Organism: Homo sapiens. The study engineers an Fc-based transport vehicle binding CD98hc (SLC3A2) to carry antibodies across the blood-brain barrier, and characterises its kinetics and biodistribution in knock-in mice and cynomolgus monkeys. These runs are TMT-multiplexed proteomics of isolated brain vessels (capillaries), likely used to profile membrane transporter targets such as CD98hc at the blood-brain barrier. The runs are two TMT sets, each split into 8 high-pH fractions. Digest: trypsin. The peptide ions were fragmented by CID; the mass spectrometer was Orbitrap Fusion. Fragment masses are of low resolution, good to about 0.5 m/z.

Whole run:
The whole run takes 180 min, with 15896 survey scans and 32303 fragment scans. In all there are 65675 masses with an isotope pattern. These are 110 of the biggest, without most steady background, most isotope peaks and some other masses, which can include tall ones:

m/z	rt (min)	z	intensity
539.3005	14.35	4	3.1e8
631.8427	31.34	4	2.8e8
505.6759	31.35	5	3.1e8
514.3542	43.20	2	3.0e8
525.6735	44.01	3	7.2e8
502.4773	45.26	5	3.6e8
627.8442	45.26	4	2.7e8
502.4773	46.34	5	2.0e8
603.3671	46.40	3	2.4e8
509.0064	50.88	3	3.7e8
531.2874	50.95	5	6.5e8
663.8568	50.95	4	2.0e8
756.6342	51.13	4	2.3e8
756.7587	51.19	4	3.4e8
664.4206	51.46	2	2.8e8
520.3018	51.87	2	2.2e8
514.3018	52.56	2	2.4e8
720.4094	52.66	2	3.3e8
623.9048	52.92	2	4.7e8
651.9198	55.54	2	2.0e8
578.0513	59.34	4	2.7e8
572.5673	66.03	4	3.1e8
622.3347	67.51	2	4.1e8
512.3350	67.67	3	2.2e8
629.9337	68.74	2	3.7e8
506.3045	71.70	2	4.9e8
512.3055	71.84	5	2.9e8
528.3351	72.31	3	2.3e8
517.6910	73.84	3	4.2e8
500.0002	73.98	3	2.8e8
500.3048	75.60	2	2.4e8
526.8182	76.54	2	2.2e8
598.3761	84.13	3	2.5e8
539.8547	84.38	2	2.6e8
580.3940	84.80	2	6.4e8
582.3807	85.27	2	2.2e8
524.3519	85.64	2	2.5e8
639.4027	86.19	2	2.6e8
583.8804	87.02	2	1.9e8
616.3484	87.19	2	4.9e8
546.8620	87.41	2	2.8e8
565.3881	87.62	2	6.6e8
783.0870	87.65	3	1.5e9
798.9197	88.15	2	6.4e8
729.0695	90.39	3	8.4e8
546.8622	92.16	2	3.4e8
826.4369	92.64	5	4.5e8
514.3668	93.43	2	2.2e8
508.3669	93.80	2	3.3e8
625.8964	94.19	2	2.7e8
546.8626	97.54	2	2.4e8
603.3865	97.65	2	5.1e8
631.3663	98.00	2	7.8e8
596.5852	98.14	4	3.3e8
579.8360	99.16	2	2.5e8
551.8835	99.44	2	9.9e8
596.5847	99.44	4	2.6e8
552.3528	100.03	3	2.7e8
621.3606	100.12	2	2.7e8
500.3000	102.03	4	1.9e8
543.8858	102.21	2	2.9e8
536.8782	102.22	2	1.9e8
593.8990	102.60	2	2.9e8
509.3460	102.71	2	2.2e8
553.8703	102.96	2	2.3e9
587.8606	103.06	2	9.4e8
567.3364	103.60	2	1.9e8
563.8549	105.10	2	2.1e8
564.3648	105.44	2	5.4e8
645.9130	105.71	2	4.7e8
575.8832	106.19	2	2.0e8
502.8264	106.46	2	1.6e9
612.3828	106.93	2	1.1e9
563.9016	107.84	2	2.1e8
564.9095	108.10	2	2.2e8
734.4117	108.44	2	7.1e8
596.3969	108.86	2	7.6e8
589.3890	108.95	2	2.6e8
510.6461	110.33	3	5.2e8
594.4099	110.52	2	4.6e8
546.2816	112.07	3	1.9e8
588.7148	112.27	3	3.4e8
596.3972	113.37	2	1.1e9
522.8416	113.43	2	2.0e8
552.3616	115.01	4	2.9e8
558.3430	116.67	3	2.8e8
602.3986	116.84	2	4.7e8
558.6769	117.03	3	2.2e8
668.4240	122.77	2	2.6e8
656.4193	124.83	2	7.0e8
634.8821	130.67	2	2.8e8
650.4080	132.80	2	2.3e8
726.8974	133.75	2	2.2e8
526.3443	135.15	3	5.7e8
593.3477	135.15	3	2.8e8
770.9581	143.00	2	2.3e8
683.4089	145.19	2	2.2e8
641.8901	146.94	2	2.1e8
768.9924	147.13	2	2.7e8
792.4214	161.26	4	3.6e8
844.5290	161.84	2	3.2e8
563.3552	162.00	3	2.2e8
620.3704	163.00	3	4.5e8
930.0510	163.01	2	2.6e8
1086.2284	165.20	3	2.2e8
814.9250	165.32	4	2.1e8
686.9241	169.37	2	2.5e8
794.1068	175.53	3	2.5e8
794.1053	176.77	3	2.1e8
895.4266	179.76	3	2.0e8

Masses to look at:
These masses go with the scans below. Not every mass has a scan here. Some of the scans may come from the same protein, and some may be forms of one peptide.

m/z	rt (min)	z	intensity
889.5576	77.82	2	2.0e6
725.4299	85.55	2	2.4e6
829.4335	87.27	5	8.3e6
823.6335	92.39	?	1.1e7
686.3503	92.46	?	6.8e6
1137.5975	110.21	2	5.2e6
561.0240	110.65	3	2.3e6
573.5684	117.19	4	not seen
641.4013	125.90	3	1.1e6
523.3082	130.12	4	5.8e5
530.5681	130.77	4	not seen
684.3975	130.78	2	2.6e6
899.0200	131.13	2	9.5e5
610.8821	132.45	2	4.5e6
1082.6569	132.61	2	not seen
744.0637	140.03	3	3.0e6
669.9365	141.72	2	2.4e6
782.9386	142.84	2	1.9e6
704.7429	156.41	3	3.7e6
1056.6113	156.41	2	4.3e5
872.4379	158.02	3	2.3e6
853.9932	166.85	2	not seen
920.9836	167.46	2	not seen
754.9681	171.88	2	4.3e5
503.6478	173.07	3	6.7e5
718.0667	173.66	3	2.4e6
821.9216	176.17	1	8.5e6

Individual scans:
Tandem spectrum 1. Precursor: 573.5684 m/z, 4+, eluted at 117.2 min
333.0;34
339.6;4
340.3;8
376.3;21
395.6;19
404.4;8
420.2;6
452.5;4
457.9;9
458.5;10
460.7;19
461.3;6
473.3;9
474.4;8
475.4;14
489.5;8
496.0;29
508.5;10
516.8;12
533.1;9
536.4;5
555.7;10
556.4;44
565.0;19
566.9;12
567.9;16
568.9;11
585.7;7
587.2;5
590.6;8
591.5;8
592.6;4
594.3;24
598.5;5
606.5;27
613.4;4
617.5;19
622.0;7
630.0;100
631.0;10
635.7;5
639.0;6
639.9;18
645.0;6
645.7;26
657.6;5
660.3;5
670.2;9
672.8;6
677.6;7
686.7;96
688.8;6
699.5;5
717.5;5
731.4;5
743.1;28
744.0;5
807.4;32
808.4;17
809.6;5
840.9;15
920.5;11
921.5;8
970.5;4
Matched peaks: y1 +K(+229.16) 376.3; y2 +V 475.4; y7++ 556.4; y8++ +F 630.0; y9++ +L 686.7; y10++ +L 743.1; b5 807.4; b6 +L 920.5; a3 594.3; b5 13C 808.4; b6 13C 921.5
Hits:
- (+229.16)-MFNGQLLFDRPMHVK(+229.16)	very high
Protein: Heterogeneous nuclear ribonucleoprotein M (HNRNPM, P52272)

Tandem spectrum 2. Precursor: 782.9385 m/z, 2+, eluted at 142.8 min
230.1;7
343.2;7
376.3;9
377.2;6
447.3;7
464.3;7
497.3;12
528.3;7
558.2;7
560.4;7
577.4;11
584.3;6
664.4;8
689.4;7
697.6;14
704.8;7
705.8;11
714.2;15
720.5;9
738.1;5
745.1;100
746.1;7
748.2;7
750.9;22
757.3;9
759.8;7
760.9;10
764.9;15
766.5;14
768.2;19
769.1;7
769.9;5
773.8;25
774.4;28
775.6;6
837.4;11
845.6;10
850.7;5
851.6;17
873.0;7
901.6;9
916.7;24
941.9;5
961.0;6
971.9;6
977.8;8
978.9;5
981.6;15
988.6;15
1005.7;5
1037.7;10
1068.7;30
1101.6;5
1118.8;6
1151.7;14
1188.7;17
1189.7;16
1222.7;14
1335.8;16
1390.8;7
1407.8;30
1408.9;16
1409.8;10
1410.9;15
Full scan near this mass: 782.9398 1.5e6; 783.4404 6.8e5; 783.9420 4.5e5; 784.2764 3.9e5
Matched peaks: y4 497.3; y5 +S 584.3; y6 +L 697.6; y8 +FG 901.6; y9 +S 988.6; y10 +L 1101.6; y11 +S 1188.7; b2 +(+229.16)-FS 464.3; b3 +L 577.4; b4 +S 664.4; b7 +FGL 981.6; b8 +S 1068.7; b11 +PPQ 1390.8; b2-NH3 447.3; b3-NH3 560.4; p-H2O++ 773.8; y11 13C 1189.7
Hits:
- (+229.16)-FSLSFGLSPPQR	very high
Protein: UPF0450 protein C17orf58 (C17orf58, Q2M2W7)

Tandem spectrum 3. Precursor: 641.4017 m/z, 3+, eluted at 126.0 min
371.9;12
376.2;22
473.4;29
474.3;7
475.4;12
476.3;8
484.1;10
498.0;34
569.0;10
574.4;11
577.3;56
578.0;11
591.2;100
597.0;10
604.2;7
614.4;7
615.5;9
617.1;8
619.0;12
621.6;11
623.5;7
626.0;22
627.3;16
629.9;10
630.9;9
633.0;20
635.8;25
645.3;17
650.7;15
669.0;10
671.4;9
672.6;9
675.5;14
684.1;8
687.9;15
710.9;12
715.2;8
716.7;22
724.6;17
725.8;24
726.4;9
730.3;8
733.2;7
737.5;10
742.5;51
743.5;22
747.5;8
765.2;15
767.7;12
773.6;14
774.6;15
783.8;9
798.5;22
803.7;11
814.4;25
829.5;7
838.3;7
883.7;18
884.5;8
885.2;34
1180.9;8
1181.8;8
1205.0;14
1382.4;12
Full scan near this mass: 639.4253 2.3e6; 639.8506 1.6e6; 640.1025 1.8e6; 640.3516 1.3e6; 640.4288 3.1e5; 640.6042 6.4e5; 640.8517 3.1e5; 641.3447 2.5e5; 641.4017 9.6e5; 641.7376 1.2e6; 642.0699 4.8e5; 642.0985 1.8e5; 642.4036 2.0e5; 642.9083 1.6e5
Matched peaks: y1 +K(+229.16) 376.2; y2 +V 475.4; y3 +V 574.4; y4 +A 645.3; y5 +P 742.5; y5++ 371.9; b4++ 498.0; b5 +W 1180.9; b5++ 591.2; b8++ +PAV 724.6; b3-H2O 829.5; b9-H2O++ 765.2; y5 13C 743.5
Hits:
- (+229.16)-K(+229.16)YPFWPAVVK(+229.16)	very high
Protein: PWWP domain-containing DNA repair factor 3A (PWWP3A, Q2TAK8)

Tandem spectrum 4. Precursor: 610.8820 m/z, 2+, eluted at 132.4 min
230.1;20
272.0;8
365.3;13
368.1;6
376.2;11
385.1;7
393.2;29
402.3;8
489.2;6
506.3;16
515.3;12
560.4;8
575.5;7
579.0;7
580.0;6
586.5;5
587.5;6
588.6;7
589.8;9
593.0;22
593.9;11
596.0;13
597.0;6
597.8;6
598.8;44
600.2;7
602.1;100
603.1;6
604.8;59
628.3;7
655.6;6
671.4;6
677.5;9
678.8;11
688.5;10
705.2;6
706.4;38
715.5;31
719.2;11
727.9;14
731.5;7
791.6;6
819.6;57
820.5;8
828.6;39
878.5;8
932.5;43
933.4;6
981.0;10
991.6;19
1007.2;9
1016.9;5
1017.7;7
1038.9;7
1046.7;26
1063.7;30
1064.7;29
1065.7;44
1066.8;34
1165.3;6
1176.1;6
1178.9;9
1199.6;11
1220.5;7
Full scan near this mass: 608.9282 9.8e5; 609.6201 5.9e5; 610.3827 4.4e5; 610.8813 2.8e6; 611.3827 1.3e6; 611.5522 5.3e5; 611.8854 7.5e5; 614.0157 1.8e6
Matched peaks: y3 +LNR 402.3; y4 +I 515.3; y5 +L 628.3; y6 +S 715.5; y7 +L 828.6; b1 +(+229.16)-Y 393.2; b2 +L 506.3; b4 +SL 706.4; b5 +I 819.6; b6 +L 932.5; b7 +N 1046.7; y3-NH3 385.1; b4-H2O 688.5; a1 365.3; a5 791.6; p-H2O++ 602.1; b5 13C 820.5; b6 13C 933.4
Hits:
- (+229.16)-YLSLILNR	very high
Protein: Albumin (ALB, P02769, Bos taurus), a common contaminant

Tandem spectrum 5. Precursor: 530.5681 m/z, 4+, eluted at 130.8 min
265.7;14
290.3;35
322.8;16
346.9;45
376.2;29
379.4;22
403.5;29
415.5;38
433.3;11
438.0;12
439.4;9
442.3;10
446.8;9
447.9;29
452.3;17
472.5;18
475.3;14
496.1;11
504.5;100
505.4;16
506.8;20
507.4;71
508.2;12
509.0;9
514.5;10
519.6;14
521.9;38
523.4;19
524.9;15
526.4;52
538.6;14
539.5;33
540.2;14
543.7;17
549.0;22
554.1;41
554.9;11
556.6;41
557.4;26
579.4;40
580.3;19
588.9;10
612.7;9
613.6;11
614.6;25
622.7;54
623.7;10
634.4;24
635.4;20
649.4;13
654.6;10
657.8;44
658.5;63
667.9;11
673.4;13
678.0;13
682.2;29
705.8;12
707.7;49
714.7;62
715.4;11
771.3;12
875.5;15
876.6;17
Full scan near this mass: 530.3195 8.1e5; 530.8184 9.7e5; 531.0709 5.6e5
Matched peaks: y1 +K(+229.16) 376.2; y2 +M 507.4; y7++ 521.9; y9++ +NA 614.6; y10++ +S 657.8; y11++ +L 714.7; b2 +(+229.16)-IV 442.3; b3 +H 579.4; b3++ 290.3; b4++ +I 346.9; b5++ +L 403.5; b6++ +S 446.8; b8++ +NA 539.5; b9++ +V 588.9; b11++ +GE 682.2; p-H2O++++ 526.4; y2 13C 508.2; b3 13C 580.3
Hits:
- (+229.16)-IVHILSNAVGEIHMK(+229.16)	very high
Protein: Amyloid-beta A4 precursor protein-binding family A member 1 (APBA1, Q02410)

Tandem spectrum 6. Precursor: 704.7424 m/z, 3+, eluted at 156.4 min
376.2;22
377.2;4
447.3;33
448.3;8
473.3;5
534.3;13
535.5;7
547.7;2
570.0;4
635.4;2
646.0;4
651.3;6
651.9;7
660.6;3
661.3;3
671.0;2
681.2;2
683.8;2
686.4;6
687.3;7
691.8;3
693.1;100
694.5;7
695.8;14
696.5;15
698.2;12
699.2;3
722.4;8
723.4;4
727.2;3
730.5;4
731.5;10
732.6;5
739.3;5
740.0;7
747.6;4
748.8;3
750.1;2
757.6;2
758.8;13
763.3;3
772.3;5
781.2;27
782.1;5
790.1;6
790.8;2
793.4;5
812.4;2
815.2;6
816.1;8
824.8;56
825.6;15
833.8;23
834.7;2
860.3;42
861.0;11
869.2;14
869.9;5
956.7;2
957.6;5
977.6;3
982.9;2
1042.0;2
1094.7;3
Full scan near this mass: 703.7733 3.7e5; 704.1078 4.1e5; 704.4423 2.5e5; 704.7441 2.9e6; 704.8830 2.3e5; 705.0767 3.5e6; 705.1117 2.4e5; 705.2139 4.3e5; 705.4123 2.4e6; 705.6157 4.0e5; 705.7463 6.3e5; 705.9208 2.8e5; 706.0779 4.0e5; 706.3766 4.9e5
Matched peaks: y1 +K(+229.16) 376.2; y2 +A 447.3; y3 +S 534.3; y4 +T 635.4; y5 +S 722.4; y6 +A 793.4; b4 731.5; b10++ 695.8; b13++ +STS 833.8; b14++ +A 869.2; b13-H2O++ 824.8; b14-H2O++ 860.3; y1 13C 377.2; y2 13C 448.3; y5 13C 723.4; b4 13C 732.6
Hits:
- (+229.16)-LFQIPQISYASTSAK(+229.16)	high
Protein: Metabotropic glutamate receptor 3 (GRM3, Q14832) (or a close relative)

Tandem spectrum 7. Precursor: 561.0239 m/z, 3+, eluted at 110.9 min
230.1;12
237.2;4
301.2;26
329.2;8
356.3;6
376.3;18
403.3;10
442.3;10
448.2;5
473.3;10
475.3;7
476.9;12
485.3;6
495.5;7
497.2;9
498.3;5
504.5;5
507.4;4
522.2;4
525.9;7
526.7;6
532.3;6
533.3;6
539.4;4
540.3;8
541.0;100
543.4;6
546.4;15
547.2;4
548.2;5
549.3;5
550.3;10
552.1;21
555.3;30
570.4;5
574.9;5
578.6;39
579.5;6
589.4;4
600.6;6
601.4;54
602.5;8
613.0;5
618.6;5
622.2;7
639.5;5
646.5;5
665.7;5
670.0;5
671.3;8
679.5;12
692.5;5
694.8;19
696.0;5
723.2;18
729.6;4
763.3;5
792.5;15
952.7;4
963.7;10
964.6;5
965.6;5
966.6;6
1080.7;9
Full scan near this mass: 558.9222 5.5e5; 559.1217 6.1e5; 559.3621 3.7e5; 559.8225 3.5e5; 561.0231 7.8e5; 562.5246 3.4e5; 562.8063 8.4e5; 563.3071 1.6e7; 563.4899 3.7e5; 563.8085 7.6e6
Matched peaks: y1 +K(+229.16) 376.3; y2 +Q 504.5; y3 +P 601.4; y4 +Q 729.6; y6++ +LF 495.5; y7++ +I 552.1; b1 +(+229.16)-V 329.2; b4 +HII 692.5; b5++ +L 403.3; b6 +F 952.7; b6++ 476.9; b7 +Q 1080.7; b7++ 541.0; b8++ +P 589.4; b2-H2O 448.2; a1 or y3++ 301.2; p-H2O+++ 555.3; y3 13C 602.5
Hits:
- (+229.16)-VHIILFQPQK(+229.16)	very high
Protein: Metabotropic glutamate receptor 3 (GRM3, Q14832)

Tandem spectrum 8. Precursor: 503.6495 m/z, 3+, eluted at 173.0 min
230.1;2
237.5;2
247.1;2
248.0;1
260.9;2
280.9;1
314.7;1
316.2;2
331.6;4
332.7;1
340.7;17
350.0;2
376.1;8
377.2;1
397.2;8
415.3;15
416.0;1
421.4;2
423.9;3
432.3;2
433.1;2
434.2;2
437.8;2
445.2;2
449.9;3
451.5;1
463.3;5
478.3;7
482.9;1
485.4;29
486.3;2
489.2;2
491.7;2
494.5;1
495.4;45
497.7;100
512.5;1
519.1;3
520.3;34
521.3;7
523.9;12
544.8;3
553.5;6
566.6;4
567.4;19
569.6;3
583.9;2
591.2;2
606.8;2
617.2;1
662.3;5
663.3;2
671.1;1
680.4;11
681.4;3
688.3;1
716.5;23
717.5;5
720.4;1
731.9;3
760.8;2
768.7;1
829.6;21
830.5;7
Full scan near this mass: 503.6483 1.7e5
Matched peaks: y1 +K(+229.16) 376.1; y2 +S 463.3; y3 +G 520.3; y4 +C(+57.02) 680.4; y4++ 340.7; y5++ +I 397.2; b3 +(+229.16)-LLL 569.6; b4 +F 716.5; b5 +I 829.6; b5++ 415.3; b6++ +C(+57.02) 495.4; b7++ +G 523.9; b8++ +S 567.4; y4-H2O 662.3; p-H2O+++ 497.7; y1 13C 377.2; y3 13C 521.3; y4 13C 681.4; b4 13C 717.5; b5 13C 830.5
Hits:
- (+229.16)-LLLFIC(+57.02)GSK(+229.16)	very high
Protein: E3 ubiquitin-protein ligase UBR4 (UBR4, Q5T4S7)

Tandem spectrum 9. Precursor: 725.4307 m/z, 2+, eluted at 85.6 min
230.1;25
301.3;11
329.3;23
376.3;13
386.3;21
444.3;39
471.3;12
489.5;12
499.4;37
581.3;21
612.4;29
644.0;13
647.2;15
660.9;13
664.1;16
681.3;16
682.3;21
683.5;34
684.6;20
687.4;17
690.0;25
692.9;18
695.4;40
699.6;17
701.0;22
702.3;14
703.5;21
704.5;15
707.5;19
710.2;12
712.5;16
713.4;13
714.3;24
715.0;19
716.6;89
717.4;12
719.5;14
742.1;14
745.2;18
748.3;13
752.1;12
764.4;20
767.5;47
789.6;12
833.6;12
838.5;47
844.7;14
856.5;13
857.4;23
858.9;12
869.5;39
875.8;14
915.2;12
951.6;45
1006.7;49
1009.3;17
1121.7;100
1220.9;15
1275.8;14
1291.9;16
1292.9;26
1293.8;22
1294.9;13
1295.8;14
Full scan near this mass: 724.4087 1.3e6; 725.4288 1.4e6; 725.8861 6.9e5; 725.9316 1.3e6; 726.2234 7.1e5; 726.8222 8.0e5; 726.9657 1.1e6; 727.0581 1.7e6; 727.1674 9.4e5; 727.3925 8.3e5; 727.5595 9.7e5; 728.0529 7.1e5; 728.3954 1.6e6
Matched peaks: y4 444.3; y5 +H 581.3; y6 +W 767.5; y7 +A 838.5; y8 +I 951.6; y10 +GI 1121.7; b1 +(+229.16)-V 329.3; b2 +G 386.3; b3 +I 499.4; b4 +I 612.4; b5 +A 683.5; b6 +W 869.5; b7 +H 1006.7; b10 +PTA 1275.8; a1 301.3; a3 471.3; p-H2O++ 716.6; b5 13C 684.6
Hits:
- (+229.16)-VGIIAWHPTAR	very high
Protein: Coronin-1B (CORO1B, Q9BR76)

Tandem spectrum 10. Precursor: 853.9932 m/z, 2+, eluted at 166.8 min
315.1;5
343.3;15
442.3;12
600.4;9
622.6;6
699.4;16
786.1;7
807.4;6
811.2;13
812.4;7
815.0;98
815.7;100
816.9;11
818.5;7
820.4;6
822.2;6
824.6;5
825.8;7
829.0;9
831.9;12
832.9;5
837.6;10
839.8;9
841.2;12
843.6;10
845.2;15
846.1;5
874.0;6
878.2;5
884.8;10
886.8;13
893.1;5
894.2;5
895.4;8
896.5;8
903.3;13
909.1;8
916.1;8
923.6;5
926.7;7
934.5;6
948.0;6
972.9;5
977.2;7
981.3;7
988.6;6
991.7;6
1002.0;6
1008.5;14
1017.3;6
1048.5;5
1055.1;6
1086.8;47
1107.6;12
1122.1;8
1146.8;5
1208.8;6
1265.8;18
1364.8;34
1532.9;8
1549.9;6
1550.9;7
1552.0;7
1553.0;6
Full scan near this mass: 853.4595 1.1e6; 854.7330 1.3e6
Matched peaks: y7 895.4; y8 +L 1008.5; y9 +V 1107.6; y10 +T 1208.8; y11 +G 1265.8; y12 +V 1364.8; b1 +(+229.16)-L 343.3; b2 +V 442.3; b4 +GT 600.4; b5 +V 699.4; b7 +LN 926.7; b9 +GY 1146.8; b12 +LC(+57.02)L 1532.9; a1 315.1; p-H2O++ 845.2
Hits:
- (+229.16)-LVGTVLNGYLC(+57.02)LR	very high
Protein: E3 ubiquitin-protein ligase UBR4 (UBR4, Q5T4S7)

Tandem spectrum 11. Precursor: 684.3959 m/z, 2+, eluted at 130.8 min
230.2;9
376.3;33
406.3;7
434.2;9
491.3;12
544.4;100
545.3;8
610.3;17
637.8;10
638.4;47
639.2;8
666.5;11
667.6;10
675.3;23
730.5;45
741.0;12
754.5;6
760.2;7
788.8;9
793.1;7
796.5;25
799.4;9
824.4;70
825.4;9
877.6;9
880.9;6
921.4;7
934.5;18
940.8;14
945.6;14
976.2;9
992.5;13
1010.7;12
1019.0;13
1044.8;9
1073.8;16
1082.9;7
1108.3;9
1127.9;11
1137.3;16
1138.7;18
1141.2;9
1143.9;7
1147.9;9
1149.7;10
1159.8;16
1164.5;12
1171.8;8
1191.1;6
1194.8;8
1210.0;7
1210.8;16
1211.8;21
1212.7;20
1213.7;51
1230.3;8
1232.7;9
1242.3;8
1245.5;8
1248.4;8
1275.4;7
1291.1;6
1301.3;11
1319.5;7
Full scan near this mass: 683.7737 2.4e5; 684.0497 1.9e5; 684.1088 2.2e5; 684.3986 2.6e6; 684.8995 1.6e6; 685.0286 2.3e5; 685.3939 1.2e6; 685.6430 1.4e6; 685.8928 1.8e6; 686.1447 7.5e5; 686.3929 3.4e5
Matched peaks: y1 +K(+229.16) 376.3; y3 +PA 544.4; y4 +W 730.5; y5 +F 877.6; y6 +G 934.5; b2 +(+229.16)-GF 434.2; b3 +G 491.3; b4 +F 638.4; b5 +W 824.4; b6 +P 921.4; b7 +A 992.5; a2 406.3; a4 610.3; p-H2O++ 675.3; y3 13C 545.3; b4 13C 639.2; b5 13C 825.4
Hits:
- (+229.16)-GFGFWPAK(+229.16)	very high
Protein: Zinc finger MYND domain-containing protein 11 (ZMYND11, Q15326)

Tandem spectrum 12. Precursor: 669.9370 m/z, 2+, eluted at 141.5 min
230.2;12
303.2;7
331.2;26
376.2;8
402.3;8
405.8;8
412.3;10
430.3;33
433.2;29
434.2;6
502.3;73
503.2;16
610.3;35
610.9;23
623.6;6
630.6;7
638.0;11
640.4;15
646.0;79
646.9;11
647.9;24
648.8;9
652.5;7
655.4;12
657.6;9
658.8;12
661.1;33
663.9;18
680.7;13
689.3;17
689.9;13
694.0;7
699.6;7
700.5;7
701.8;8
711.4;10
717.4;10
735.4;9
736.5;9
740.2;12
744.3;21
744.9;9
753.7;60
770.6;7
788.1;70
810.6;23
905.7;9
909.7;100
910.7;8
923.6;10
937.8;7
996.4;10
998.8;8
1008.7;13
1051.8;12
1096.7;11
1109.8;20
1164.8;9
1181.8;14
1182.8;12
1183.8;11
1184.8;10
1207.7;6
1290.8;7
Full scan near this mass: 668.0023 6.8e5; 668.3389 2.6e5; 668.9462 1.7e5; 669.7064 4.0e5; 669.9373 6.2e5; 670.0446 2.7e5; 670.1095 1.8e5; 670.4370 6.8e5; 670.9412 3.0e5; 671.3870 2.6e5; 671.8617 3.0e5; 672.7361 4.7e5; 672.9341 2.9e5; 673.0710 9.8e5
Matched peaks: y6 699.6; y8 +PL 909.7; y9 +V 1008.7; b1 +(+229.16)-T 331.2; b2 +V 430.3; b4 +PL 640.4; b5 +A 711.4; b6 +V 810.6; b7 +L 923.6; b8 +Q 1051.8; b9 +L 1164.8; b2-H2O 412.3; b7-H2O 905.7; a1 303.2; a2 402.3; p-H2O++ 661.1; y8 13C 910.7
Hits:
- (+229.16)-TVPLAVLQLR	very high
Protein: Receptor-type tyrosine-protein phosphatase beta (PTPRB, P23467)

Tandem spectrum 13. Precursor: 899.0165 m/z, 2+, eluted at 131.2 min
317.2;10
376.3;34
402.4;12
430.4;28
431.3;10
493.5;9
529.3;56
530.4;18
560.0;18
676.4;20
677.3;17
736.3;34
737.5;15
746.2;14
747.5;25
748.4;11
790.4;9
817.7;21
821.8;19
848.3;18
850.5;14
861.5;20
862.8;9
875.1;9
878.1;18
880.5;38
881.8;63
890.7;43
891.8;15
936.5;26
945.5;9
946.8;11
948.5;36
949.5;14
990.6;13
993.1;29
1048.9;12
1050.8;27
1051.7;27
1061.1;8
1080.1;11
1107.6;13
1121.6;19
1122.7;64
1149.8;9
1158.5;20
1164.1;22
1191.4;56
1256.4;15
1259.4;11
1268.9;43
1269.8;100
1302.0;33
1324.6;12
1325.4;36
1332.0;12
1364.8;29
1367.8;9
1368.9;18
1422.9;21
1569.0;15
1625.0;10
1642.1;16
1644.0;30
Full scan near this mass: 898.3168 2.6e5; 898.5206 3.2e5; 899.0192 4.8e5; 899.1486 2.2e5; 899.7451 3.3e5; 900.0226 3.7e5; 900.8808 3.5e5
Matched peaks: y1 +K(+229.16) 376.3; y4 +SC(+57.02)I 736.3; y6 +SI 936.5; y7 +N 1050.8; y8 +A 1121.6; y9 +F 1268.9; y10 +V 1367.8; b1 +(+229.16)-S 317.2; b2 +L 430.4; b3 +V 529.3; b4 +F 676.4; b5 +A 747.5; b6 +N 861.5; b7 +S 948.5; a2 402.4; b2 13C 431.3; b3 13C 530.4; y4 13C 737.5; b5 13C 748.4; b7 13C 949.5
Hits:
- (+229.16)-SLVFANSISC(+57.02)IK(+229.16)	very high
Protein: ATP-dependent RNA helicase DDX24 (DDX24, Q9GZR7)

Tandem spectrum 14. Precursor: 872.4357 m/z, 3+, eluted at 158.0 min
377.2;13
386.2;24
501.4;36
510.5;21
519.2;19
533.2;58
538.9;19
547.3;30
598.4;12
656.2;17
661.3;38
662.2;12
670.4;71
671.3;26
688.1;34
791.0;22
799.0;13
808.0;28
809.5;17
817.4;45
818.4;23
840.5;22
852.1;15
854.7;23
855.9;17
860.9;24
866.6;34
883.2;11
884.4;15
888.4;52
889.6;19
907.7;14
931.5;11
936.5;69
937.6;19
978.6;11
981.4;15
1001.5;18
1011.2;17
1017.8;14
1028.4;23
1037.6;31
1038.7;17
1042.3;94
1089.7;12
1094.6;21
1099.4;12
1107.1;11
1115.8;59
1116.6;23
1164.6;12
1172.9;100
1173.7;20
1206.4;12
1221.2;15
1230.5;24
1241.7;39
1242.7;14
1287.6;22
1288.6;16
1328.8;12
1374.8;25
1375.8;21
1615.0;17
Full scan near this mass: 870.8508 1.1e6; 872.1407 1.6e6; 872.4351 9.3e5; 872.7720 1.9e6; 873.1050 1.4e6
Matched peaks: y3 +NPR 386.2; y4 +F 533.2; y5 +H 670.4; y6 +F 817.4; y7 +A 888.4; y8 +I 1001.5; y8++ 501.4; y9 +D 1116.6; y10 +N 1230.5; y11 +G 1287.6; y12 +S 1374.8; y12++ 688.1; y15++ +TGF 840.5; b1 +(+229.16)-F 377.2; b3 +AV 547.3; b4 +N 661.3; b6 +FQ 936.5; b7 +T 1037.6; b8 +G 1094.6; b9 +F 1241.7; b10 +S 1328.8; b13++ +GND 808.0; b17++ 1042.3; b18++ +F 1115.8; b19++ +N 1172.9; b20++ +P 1221.2; b13-H2O++ 799.0; p-H2O+++ 866.6; b4 13C 662.2; y5 13C 671.3; y6 13C 818.4; y7 13C 889.6; b6 13C 937.6; b7 13C 1038.7; b9 13C 1242.7; y11 13C 1288.6; y12 13C 1375.8
Hits:
- (+229.16)-FAVNFQTGFSGNDIAFHFNPR	very high
Protein: Galectin-9 (LGALS9, O00182)

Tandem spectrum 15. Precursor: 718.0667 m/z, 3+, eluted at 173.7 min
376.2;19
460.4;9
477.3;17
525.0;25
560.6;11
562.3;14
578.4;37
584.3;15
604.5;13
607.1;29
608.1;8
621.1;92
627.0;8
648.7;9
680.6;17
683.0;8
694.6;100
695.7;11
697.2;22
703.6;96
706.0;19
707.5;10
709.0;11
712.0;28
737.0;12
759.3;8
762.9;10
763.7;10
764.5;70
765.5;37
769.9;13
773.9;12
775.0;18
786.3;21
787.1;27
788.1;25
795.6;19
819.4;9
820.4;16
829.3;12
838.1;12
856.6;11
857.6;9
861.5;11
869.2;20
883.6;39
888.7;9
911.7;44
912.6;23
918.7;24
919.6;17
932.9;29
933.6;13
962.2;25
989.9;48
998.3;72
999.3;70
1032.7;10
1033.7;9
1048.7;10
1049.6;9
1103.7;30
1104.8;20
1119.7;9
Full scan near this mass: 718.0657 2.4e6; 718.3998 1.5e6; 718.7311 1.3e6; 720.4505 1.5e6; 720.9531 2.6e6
Matched peaks: none made
Hits: no peptide assigned

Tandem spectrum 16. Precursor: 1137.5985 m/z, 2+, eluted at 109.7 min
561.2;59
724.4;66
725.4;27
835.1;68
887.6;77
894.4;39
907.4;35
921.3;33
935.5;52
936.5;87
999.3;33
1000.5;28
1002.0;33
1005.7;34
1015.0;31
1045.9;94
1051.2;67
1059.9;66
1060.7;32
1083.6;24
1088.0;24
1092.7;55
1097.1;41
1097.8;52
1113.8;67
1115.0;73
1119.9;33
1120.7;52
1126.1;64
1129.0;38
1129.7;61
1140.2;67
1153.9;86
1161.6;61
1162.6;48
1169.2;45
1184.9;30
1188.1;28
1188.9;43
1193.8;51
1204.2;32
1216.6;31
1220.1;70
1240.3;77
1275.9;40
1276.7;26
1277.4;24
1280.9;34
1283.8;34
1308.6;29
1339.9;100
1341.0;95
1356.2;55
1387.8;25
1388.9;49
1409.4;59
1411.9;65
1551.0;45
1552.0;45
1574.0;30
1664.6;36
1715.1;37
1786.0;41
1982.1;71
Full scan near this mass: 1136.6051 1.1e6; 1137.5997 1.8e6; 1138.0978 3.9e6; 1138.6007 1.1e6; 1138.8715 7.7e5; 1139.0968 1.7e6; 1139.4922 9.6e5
Matched peaks: y3 +ANK(+229.16) 561.2; y4 +Y 724.4; y5 +Y 887.6; y7 +LL 1113.8; y9 +PE 1339.9; y11 +YA 1574.0; y15++ 1059.9; b7 935.5; b9 +PE 1161.6; b11 +LL 1387.8; b12 +Y 1551.0; p-H2O++ 1129.0; y4 13C 725.4; b9 13C 1162.6; y9 13C 1341.0; b12 13C 1552.0
Hits:
- RHPYFYAPELLYYANK(+229.16)	very high
Protein: Albumin (ALB, P02769, Bos taurus), a common contaminant

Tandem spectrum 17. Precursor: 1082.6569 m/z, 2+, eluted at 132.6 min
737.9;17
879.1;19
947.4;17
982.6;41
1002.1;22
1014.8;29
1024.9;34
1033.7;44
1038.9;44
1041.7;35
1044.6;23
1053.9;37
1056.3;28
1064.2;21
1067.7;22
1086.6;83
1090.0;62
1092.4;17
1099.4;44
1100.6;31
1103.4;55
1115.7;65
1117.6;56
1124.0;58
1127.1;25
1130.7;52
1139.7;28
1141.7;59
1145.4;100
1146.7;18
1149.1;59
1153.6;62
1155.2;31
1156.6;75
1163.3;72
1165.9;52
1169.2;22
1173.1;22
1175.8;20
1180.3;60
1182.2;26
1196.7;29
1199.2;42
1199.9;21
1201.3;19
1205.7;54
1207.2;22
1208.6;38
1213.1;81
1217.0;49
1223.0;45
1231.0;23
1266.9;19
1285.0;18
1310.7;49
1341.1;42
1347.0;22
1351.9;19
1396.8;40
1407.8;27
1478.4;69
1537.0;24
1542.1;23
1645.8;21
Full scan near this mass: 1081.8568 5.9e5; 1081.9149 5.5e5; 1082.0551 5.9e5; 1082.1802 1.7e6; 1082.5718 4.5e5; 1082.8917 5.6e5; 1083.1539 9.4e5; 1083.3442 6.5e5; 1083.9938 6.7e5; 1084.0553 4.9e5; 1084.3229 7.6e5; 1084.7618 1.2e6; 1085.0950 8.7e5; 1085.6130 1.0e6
Matched peaks: none made
Hits: no peptide assigned

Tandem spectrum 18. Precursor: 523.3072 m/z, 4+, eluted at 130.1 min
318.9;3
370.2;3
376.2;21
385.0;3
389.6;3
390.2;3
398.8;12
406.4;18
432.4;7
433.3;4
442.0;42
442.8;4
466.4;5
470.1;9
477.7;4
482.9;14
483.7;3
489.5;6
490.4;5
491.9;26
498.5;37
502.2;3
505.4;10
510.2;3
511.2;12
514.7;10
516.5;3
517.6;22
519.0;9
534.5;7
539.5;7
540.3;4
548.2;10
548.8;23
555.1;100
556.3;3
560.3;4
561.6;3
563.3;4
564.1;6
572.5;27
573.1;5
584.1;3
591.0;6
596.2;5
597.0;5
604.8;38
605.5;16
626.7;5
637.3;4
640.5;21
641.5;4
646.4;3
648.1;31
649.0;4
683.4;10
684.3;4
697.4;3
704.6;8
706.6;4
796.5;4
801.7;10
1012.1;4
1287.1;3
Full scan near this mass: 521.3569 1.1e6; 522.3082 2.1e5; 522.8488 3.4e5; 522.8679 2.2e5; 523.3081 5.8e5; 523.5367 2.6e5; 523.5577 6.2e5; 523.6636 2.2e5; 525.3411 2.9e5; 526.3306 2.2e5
Matched peaks: y1 +K(+229.16) 376.2; y2 +I 489.5; y3 +A 560.3; y5++ +NH 406.4; y7++ +LA 498.5; y8++ +I 555.1; y10++ +SV 648.1; y11++ +L 704.6; y11+++ 470.1; b7 683.4; b8 +L 796.5; b8++ 398.8; b10++ +SV 491.9; b11++ +I 548.2; b13++ +LA 640.5; b15+++ +NH 511.2; b16++ +A 801.7; b17+++ +I 572.5; b5-NH3 510.2; b10-H2O++ 482.9; y6++ or b9++ 442.0; b12++ or y9++ 604.8; p-H2O++++ 519.0; b7 13C 684.3
Hits:
- GHQGFGVLSVILANHAIK(+229.16)	very high
Protein: E3 ubiquitin-protein ligase UBR4 (UBR4, Q5T4S7)

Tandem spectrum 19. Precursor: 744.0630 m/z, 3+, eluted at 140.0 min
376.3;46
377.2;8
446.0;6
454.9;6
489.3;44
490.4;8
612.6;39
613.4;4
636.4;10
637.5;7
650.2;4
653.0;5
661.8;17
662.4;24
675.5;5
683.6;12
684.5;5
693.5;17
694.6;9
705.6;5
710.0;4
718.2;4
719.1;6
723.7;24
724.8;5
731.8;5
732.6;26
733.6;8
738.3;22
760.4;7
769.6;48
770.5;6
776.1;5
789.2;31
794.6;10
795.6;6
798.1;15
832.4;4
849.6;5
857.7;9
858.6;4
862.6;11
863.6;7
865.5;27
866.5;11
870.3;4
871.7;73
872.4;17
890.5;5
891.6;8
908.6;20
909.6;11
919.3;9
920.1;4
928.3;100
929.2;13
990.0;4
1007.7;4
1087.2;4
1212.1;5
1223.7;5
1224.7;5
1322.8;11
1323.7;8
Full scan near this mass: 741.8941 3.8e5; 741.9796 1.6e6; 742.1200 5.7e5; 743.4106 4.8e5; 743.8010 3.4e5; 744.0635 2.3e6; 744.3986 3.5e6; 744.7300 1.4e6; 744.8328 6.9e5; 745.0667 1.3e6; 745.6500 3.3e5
Matched peaks: y1 +K(+229.16) 376.3; y2 +I 489.3; y3 +F 636.4; y4 +G 693.5; y5 +T 794.6; y6 +N 908.6; y6++ 454.9; y7 +V 1007.7; y10++ +PNF 683.6; b5 865.5; b8 +PNF 1223.7; b8++ 612.6; b9 +V 1322.8; b9++ 661.8; b10++ +N 719.1; b11++ +T 769.6; b12++ +G 798.1; b13++ +F 871.7; b14++ +I 928.3; y6-H2O 890.5; b10-H2O++ 710.0; b11-H2O++ 760.4; b12-H2O++ 789.2; b13-H2O++ 862.6; p-H2O+++ 738.3; y1 13C 377.2; y2 13C 490.4; y4 13C 694.6; y5 13C 795.6; b5 13C 866.5; y6 13C 909.6; b9 13C 1323.7
Hits:
- (+229.16)-TTC(+57.02)LC(+57.02)PNFVNTGFIK(+229.16)	very high
Protein: Estradiol 17-beta-dehydrogenase 11 (HSD17B11, Q8NBQ5)

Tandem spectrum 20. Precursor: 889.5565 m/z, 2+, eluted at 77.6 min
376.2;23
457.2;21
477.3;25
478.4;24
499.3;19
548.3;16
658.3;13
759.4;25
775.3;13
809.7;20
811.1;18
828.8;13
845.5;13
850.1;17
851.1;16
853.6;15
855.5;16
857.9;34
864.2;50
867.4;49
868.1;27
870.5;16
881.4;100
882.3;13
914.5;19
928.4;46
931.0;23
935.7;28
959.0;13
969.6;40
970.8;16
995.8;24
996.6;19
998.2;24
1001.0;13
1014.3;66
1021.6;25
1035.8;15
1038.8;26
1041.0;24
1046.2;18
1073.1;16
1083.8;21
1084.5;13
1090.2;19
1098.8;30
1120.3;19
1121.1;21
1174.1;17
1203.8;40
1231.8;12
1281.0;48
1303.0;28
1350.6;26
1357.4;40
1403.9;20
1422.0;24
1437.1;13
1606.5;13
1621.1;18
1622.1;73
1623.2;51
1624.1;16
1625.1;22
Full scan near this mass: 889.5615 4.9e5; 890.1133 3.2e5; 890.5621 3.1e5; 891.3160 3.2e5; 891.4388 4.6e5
Matched peaks: y1 +K(+229.16) 376.2; y2 +T 477.3; y3 +A 548.3; y7 969.6; y8 +N 1083.8; b2 +(+229.16)-LR 499.3; b5 +PVN 809.7; y6-NH3 855.5; p-NH3++ 881.4
Hits:
- (+229.16)-LRPVNPNPLATK(+229.16)	high
Protein: RNA-binding protein FXR2 (FXR2, P51116)

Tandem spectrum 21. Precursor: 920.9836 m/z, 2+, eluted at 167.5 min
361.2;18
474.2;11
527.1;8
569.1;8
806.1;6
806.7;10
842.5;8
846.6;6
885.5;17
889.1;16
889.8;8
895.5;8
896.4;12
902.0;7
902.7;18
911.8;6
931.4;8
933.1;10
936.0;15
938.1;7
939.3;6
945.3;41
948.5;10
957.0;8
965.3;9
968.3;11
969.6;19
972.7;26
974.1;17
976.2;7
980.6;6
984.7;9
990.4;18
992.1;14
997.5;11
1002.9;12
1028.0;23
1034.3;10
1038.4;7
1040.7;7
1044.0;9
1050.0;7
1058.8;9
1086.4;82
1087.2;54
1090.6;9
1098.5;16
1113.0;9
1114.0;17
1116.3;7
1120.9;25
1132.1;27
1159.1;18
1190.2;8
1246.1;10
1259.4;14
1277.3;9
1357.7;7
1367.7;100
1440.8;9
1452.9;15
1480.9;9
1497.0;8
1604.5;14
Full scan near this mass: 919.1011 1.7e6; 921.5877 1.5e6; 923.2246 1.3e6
Matched peaks: y11 1367.7; y12 +L 1480.9; b1 +(+229.16)-M 361.2; b2 +L 474.2; b7 969.6
Hits:
- (+229.16)-MLPGPLMMYQFQR	moderate
Protein: Rho GTPase-activating protein 26 (ARHGAP26, Q9UNA1), if the peptide is right

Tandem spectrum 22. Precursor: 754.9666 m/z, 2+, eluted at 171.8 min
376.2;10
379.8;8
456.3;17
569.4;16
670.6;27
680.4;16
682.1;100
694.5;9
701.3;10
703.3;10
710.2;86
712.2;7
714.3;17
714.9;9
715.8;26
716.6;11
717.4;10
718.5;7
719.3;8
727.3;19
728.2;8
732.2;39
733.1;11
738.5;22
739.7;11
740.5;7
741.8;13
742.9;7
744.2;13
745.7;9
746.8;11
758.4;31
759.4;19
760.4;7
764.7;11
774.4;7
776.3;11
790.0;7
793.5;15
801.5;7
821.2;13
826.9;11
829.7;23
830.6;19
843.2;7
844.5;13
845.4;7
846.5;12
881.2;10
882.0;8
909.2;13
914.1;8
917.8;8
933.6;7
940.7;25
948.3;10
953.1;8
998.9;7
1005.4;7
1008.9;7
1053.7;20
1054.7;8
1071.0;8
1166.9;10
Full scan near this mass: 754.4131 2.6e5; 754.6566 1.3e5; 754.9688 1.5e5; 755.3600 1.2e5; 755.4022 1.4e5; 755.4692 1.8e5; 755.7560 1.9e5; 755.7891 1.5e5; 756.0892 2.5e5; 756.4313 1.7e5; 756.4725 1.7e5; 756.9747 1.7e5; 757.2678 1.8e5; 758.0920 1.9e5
The same neutral mass as scan 8, at another charge. Recurring here: scan 8's b3, b5, y1 and y4.
Matched peaks: y1 +K(+229.16) 376.2; y4 +C(+57.02)GS 680.4; y5 +I 793.5; y6 +F 940.7; y7 +L 1053.7; y8 +L 1166.9; b2 +(+229.16)-LL 456.3; b3 +L 569.4; b5 +FI 829.7; y7 13C 1054.7
Hits:
- (+229.16)-LLLFIC(+57.02)GSK(+229.16)	very high
Protein: E3 ubiquitin-protein ligase UBR4 (UBR4, Q5T4S7)

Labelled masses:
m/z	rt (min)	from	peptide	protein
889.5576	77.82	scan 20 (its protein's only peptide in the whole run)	(+229.16)-LRPVNPNPLATK(+229.16)	FXR2 (rests on one peptide)
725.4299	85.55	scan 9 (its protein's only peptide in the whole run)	(+229.16)-VGIIAWHPTAR	CORO1B (rests on one peptide)
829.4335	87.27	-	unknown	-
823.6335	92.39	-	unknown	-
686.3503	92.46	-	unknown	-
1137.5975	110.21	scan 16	RHPYFYAPELLYYANK(+229.16)	ALB of Bos taurus, a contaminant
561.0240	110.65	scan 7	(+229.16)-VHIILFQPQK(+229.16)	GRM3
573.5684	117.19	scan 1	(+229.16)-MFNGQLLFDRPMHVK(+229.16)	HNRNPM
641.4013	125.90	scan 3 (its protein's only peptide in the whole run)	(+229.16)-K(+229.16)YPFWPAVVK(+229.16)	PWWP3A (rests on one peptide)
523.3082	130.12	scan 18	GHQGFGVLSVILANHAIK(+229.16)	UBR4
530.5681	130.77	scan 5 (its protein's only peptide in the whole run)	(+229.16)-IVHILSNAVGEIHMK(+229.16)	APBA1 (rests on one peptide)
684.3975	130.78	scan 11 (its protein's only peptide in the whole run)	(+229.16)-GFGFWPAK(+229.16)	ZMYND11 (rests on one peptide)
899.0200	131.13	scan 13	(+229.16)-SLVFANSISC(+57.02)IK(+229.16)	DDX24
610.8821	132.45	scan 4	(+229.16)-YLSLILNR	ALB of Bos taurus, a contaminant
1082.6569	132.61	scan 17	unknown	-
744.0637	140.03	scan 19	(+229.16)-TTC(+57.02)LC(+57.02)PNFVNTGFIK(+229.16)	HSD17B11
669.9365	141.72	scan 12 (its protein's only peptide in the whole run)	(+229.16)-TVPLAVLQLR	PTPRB (rests on one peptide)
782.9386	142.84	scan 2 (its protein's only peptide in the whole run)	(+229.16)-FSLSFGLSPPQR	C17orf58 (rests on one peptide)
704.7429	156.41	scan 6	(+229.16)-LFQIPQISYASTSAK(+229.16)	GRM3 (or a close relative)
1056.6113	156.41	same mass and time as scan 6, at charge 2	(+229.16)-LFQIPQISYASTSAK(+229.16)	GRM3 (or a close relative)
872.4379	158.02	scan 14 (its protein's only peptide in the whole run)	(+229.16)-FAVNFQTGFSGNDIAFHFNPR	LGALS9 (rests on one peptide)
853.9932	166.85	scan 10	(+229.16)-LVGTVLNGYLC(+57.02)LR	UBR4
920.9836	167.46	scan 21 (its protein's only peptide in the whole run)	(+229.16)-MLPGPLMMYQFQR (uncertain)	ARHGAP26, if the peptide is right (rests on one peptide)
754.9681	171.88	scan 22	(+229.16)-LLLFIC(+57.02)GSK(+229.16)	UBR4
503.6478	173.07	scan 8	(+229.16)-LLLFIC(+57.02)GSK(+229.16)	UBR4
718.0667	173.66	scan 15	unknown	-
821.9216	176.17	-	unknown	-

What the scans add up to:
- Scans 4 and 16: 2 peptides of Albumin (ALB, P02769, Bos taurus), a common contaminant. These scans cover residues 168-183 and 475-482 of its 607 residues.
- Scans 6 and 7: 2 peptides of Metabotropic glutamate receptor 3 (GRM3, Q14832). These scans cover residues 163-177 and 823-832 of its 879 residues. 1 of the peptides could also come from a close relative.
- Scans 8, 10, 18 and 22: 3 peptides of E3 ubiquitin-protein ligase UBR4 (UBR4, Q5T4S7). These scans cover residues 465-482, 3213-3221 and 4262-4274 of its 5183 residues.